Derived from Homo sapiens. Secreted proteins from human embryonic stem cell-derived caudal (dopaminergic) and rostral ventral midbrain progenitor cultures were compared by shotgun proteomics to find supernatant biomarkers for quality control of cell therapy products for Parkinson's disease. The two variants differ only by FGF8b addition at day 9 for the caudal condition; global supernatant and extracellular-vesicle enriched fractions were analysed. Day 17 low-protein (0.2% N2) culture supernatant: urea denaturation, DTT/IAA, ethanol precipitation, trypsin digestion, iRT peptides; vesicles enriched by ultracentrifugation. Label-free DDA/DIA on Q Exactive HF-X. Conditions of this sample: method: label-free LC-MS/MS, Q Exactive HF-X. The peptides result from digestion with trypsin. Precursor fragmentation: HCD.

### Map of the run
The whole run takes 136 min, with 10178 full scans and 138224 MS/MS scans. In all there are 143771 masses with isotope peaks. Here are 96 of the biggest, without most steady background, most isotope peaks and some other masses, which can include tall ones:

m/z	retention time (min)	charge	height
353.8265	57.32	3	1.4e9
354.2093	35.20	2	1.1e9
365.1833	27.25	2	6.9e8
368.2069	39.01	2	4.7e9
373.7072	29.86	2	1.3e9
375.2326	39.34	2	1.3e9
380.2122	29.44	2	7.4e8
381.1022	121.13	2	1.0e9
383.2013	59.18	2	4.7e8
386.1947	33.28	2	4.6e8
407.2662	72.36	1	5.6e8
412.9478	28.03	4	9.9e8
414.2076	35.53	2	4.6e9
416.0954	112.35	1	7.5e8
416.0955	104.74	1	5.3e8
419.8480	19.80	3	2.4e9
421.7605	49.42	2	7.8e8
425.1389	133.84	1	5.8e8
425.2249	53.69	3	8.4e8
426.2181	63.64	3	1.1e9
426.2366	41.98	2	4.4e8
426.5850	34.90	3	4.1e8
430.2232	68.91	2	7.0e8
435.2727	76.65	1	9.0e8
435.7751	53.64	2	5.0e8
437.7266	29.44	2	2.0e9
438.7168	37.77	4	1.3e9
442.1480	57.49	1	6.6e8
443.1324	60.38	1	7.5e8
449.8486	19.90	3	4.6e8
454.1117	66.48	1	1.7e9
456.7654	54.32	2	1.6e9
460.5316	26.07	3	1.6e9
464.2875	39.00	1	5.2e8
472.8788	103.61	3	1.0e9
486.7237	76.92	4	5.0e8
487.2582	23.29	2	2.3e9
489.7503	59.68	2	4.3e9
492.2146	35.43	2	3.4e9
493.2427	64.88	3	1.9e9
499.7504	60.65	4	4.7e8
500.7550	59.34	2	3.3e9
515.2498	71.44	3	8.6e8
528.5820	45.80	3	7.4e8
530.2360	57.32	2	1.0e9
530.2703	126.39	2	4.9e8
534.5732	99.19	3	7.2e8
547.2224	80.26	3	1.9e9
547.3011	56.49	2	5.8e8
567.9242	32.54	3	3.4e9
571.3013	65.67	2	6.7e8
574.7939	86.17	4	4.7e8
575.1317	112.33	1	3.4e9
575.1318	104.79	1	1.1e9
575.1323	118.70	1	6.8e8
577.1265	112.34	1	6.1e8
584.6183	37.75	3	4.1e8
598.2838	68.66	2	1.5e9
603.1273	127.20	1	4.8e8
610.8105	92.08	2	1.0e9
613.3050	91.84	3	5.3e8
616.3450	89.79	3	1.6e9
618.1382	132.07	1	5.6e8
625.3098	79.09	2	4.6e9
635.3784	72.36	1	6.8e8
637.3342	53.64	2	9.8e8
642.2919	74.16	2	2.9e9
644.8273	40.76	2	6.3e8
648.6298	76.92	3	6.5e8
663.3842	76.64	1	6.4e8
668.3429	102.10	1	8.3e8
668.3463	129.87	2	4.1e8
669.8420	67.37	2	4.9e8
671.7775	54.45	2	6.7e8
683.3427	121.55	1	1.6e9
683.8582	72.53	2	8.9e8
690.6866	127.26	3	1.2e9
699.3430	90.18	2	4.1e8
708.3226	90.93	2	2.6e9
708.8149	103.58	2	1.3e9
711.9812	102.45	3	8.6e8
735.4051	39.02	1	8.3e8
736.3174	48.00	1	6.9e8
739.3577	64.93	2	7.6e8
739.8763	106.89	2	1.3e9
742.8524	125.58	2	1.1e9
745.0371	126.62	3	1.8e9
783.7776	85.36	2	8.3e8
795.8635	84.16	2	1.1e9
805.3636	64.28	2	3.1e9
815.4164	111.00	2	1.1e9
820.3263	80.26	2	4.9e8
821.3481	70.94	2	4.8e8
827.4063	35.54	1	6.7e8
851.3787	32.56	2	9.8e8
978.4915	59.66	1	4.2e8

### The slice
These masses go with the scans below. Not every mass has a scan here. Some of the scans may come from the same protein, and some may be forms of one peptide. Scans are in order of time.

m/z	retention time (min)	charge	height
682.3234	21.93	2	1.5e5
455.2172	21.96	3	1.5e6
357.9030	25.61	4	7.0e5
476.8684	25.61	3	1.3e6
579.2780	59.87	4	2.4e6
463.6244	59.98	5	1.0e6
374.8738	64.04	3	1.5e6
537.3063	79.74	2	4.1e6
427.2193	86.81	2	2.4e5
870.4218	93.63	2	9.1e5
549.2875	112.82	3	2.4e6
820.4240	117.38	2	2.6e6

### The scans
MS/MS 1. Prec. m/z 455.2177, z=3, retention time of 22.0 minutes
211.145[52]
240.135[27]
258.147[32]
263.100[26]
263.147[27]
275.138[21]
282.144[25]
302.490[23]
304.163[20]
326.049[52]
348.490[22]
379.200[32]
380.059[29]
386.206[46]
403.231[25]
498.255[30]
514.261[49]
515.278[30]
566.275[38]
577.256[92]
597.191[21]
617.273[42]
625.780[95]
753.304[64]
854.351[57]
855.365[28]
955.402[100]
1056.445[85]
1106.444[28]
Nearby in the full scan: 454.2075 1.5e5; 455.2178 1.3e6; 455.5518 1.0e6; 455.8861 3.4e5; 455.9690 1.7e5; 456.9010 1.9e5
Labelled peaks: 403.231 (y3), 753.304 (y5), 854.351 (y6), 955.402 (y7), 1056.445 (y8), 577.256 (y9^2+), 625.780 (y10^2+), 211.145 (b2), 258.147 (y2-NH3), 386.206 (y3-NH3), 514.261 (y4-NH3), 617.273 (y10-NH3^2+), 498.255 (internal PPTTT)
Peptide candidates:
1. LPPTTTC[Cysteinyl]QQQK: high, 90%
Protein: Complement factor B (CFB, P00751)

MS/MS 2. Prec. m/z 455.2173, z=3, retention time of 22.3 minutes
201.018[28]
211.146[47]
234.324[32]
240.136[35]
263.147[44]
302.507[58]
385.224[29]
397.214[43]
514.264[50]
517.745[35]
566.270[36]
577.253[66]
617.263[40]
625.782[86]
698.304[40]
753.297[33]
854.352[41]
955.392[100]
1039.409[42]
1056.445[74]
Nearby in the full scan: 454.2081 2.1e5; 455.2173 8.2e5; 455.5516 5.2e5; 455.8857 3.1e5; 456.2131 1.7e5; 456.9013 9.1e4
Same precursor as scan 1 and at about the same time. Recurring here: scan 1's b2, y5, y6, y7, y8, y9^2+ and y10^2+.
Labelled peaks: 753.297 (y5), 854.352 (y6), 955.392 (y7), 1056.445 (y8), 577.253 (y9^2+), 625.782 (y10^2+), 211.146 (b2), 514.264 (y4-NH3), 1039.409 (y8-NH3), 617.263 (y10-NH3^2+)
Peptide candidates:
1. LPPTTTC[Cysteinyl]QQQK: high, 90%
Protein: Complement factor B (CFB, P00751)

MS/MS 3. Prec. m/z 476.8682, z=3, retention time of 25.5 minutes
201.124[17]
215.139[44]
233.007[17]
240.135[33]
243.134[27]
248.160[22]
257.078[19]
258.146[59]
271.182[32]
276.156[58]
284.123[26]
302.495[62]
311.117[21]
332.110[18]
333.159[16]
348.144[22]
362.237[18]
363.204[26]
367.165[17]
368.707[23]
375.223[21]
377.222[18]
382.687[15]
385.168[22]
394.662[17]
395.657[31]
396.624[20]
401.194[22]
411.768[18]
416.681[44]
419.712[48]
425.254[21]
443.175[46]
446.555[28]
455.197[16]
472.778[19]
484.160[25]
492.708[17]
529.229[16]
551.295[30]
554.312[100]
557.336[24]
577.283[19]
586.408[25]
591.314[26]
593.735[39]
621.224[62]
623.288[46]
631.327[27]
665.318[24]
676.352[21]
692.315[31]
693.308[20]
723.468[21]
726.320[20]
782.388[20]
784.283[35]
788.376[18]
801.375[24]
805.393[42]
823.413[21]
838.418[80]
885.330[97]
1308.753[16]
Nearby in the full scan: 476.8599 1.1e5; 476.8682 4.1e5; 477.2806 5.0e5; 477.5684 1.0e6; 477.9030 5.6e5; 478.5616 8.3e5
Labelled peaks: 484.160 (y3), 621.224 (y4), 311.117 (y4^2+), 784.283 (y5), 885.330 (y6), 443.175 (y6^2+), 492.708 (y7^2+), 593.735 (y9^2+), 243.134 (b2), 215.139 (a2), 332.110 (internal EDS)
Peptide candidates:
1. LEDSVTYHC[Cysteinyl]SR: high, 85%
Protein: Complement factor B (CFB, P00751)

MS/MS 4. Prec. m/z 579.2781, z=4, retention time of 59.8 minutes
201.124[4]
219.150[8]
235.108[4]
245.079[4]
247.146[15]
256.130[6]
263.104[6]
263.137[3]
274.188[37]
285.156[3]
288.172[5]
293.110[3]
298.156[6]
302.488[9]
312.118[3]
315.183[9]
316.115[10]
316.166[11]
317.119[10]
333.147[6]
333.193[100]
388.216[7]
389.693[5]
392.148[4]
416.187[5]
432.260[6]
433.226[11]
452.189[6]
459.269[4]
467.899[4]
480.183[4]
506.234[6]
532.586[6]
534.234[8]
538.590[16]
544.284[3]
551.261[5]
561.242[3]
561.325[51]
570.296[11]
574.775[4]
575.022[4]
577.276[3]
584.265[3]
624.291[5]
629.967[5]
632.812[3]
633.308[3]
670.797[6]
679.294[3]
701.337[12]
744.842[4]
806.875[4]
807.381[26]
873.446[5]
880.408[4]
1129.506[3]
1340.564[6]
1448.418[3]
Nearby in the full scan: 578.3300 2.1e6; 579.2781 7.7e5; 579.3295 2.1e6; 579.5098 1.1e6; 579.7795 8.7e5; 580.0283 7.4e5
Labelled peaks: 274.188 (y2), 467.899 (y11^3+), 506.234 (y12^3+), 807.381 (y13^2+), 538.590 (y13^3+), 701.337 (b7), 632.812 (b12^2+), 312.118 (b3-NH3), 584.265 (b6-H2O), 624.291 (b12-NH3^2+), 574.775 (parent-H2O^4+), 575.022 (parent-NH3^4+), 633.308 (b12^2+ iso1)
Peptide candidates:
1. QAEVSSVPDHLTSC[Cysteinyl]VRPDVR: very low, 35%
Protein: Autotaxin (ENPP2, Q13822), if the peptide is right

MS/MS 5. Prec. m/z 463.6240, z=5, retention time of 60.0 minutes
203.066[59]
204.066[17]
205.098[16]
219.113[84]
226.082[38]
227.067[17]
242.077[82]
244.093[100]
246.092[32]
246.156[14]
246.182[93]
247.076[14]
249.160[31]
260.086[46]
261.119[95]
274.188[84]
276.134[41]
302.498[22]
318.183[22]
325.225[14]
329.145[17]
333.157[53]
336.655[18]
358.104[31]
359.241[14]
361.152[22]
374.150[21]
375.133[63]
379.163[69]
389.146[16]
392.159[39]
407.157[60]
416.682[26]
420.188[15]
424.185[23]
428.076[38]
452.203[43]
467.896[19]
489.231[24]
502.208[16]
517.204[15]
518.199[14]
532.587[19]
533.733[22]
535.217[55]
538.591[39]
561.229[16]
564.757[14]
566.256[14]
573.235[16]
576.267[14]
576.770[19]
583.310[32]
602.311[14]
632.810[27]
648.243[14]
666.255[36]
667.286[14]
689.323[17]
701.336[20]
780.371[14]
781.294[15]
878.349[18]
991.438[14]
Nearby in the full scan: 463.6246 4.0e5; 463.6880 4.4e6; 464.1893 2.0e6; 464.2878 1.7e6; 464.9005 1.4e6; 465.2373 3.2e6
Labelled peaks: no ion series assigned
Peptide candidates: unassigned

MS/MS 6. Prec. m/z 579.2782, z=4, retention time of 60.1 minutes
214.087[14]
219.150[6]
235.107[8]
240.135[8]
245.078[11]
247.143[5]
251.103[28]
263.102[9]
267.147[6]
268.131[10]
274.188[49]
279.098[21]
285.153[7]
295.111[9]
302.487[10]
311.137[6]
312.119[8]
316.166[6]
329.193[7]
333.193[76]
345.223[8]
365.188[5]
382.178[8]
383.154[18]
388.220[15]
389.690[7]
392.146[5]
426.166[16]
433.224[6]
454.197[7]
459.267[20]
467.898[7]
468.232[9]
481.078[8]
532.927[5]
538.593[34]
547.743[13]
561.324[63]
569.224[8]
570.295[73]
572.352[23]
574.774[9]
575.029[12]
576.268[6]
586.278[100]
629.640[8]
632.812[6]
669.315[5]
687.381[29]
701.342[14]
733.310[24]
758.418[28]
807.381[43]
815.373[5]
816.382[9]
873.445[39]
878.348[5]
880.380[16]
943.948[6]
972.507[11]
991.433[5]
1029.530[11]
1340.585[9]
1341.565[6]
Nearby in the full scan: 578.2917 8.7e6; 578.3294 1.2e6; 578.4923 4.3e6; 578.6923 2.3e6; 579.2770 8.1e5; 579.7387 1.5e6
Labelled peaks: 274.188 (y2), 576.268 (y9^2+), 467.898 (y11^3+), 807.381 (y13^2+), 538.593 (y13^3+), 943.948 (y16^2+), 629.640 (y16^3+), 701.342 (b7), 632.812 (b12^2+), 311.137 (b3-H2O), 312.119 (b3-NH3), 574.774 (parent-H2O^4+), 575.029 (parent-NH3^4+), 468.232 (y11^3+ iso1)
Peptide candidates:
1. QAEVSSVPDHLTSC[Cysteinyl]VRPDVR: very low, 35%
Protein: Autotaxin (ENPP2, Q13822), if the peptide is right

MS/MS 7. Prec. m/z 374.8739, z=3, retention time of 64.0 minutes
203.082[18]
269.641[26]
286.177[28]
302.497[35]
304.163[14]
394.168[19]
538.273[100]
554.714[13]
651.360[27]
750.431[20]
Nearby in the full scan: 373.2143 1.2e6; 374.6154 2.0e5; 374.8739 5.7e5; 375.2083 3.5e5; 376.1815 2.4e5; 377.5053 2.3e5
Labelled peaks: 304.163 (y2), 538.273 (y4), 269.641 (y4^2+), 651.360 (y5), 750.431 (y6), 286.177 (internal SVV)
Peptide candidates:
1. WSVVIPHER: very high, 99%
Protein: Autotaxin (ENPP2, Q13822)

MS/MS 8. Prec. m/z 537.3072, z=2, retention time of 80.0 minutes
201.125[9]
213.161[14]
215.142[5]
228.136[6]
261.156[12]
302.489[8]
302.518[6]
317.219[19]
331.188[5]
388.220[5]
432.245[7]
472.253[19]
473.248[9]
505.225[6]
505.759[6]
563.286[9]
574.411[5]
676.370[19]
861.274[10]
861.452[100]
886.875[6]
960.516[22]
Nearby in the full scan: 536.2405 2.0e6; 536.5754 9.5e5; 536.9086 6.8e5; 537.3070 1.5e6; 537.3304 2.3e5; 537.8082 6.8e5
Labelled peaks: 317.219 (y3), 432.245 (y4), 563.286 (y5), 676.370 (y6), 861.452 (y8), 960.516 (y9), 213.161 (b2), 472.253 (y9-NH3^2+)
Peptide candidates:
1. IVGQLMDGLK: very high, 99%
Protein: Autotaxin (ENPP2, Q13822)

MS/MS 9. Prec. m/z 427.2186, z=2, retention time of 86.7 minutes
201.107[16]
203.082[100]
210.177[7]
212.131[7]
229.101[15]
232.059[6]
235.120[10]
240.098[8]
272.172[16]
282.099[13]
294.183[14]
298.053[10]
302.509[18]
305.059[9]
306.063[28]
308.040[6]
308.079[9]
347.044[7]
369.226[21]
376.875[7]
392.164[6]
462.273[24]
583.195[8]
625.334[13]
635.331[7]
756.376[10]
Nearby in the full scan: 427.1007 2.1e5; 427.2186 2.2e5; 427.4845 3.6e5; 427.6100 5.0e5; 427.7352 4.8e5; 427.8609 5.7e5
Labelled peaks: 294.183 (y2), 462.273 (y4), 625.334 (y5), 756.376 (y6), 229.101 (b2), 392.164 (b3), 201.107 (a2)
Peptide candidates:
1. PMYPAFK: high, 95%
Protein: Autotaxin (ENPP2, Q13822)

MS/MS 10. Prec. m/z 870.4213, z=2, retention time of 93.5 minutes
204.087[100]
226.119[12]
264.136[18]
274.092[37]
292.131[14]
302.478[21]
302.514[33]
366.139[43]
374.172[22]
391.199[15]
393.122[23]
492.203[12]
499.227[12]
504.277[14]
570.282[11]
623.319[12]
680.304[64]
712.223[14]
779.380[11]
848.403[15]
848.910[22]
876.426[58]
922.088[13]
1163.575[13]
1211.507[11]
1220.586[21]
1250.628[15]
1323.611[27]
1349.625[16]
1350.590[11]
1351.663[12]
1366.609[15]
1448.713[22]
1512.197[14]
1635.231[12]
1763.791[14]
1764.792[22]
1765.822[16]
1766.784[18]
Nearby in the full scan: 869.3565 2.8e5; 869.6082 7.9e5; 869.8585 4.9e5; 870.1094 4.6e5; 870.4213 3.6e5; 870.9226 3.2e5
Labelled peaks: 680.304 (y5), 779.380 (y6), 876.426 (y7), 1163.575 (y10), 1220.586 (y11), 1349.625 (y12), 1448.713 (y13), 292.131 (b2), 391.199 (b3), 374.172 (b3-NH3), 264.136 (a2), 499.227 (internal PTHY)
Peptide candidates:
1. QYVEGSSIPVPTHYY: very high, 99%
Protein: Autotaxin (ENPP2, Q13822)

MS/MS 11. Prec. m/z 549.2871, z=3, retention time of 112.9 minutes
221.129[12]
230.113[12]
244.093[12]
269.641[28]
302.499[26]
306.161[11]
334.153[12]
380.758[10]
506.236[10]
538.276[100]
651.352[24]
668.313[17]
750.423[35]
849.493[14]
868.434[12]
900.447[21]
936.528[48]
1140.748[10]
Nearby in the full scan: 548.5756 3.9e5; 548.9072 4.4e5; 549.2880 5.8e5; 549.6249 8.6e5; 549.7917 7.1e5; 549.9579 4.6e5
Against scan 7, the neutral mass is about 523.24 Da heavier. The peaks in common include that scan's y4, y4^2+, y5 and y6.
Labelled peaks: 538.276 (y4), 269.641 (y4^2+), 651.352 (y5), 750.423 (y6), 849.493 (y7), 936.528 (y8), 230.113 (b3), 506.236 (b5-H2O), 306.161 (internal FW-CO), 334.153 (internal FW)
Peptide candidates:
1. AGTFFWSVVIPHER: high, 90%
Protein: Autotaxin (ENPP2, Q13822)

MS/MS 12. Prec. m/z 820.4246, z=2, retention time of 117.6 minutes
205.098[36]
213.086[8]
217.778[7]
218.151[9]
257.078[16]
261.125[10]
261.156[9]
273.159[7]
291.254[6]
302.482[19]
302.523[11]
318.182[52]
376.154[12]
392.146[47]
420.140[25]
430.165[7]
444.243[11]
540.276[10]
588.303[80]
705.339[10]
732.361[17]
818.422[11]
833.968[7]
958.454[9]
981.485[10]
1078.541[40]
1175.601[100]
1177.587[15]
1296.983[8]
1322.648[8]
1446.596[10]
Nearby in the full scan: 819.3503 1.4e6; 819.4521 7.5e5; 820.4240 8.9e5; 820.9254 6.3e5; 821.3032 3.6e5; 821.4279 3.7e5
Labelled peaks: 218.151 (y2), 444.243 (y4), 705.339 (y7), 818.422 (y8), 981.485 (y9), 1078.541 (y10), 1175.601 (y11), 588.303 (y11^2+), 1322.648 (y12), 205.098 (b2), 318.182 (b3), 261.125 (internal PY)
Peptide candidates:
1. GFLFPPYLSSSPEAK: very high, 99%
Protein: Autotaxin (ENPP2, Q13822)

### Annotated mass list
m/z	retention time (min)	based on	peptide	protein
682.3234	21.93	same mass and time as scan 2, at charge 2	LPPTTTC[Cysteinyl]QQQK	CFB
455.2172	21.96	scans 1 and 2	LPPTTTC[Cysteinyl]QQQK	CFB
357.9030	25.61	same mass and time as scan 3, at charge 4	LEDSVTYHC[Cysteinyl]SR	CFB
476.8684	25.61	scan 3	LEDSVTYHC[Cysteinyl]SR	CFB
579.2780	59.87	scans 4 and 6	QAEVSSVPDHLTSC[Cysteinyl]VRPDVR (only a guess)	ENPP2, if the peptide is right
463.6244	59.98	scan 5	unknown	-
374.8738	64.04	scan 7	WSVVIPHER	ENPP2
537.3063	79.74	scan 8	IVGQLMDGLK	ENPP2
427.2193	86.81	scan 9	PMYPAFK	ENPP2
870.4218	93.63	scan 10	QYVEGSSIPVPTHYY	ENPP2
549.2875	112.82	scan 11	AGTFFWSVVIPHER	ENPP2
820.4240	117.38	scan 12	GFLFPPYLSSSPEAK	ENPP2

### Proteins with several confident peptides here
- Scans 1, 2 and 3: 2 peptides of Complement factor B (CFB, P00751). These scans cover residues 183-193 and 609-619 of its 764 residues.
- Scans 7, 8, 9, 10, 11 and 12: 6 peptides of Autotaxin (ENPP2, Q13822). These scans cover residues 271-284, 335-344, 679-693, 704-710 and 755-769 of its 863 residues. Scans 4 and 6 may belong here too.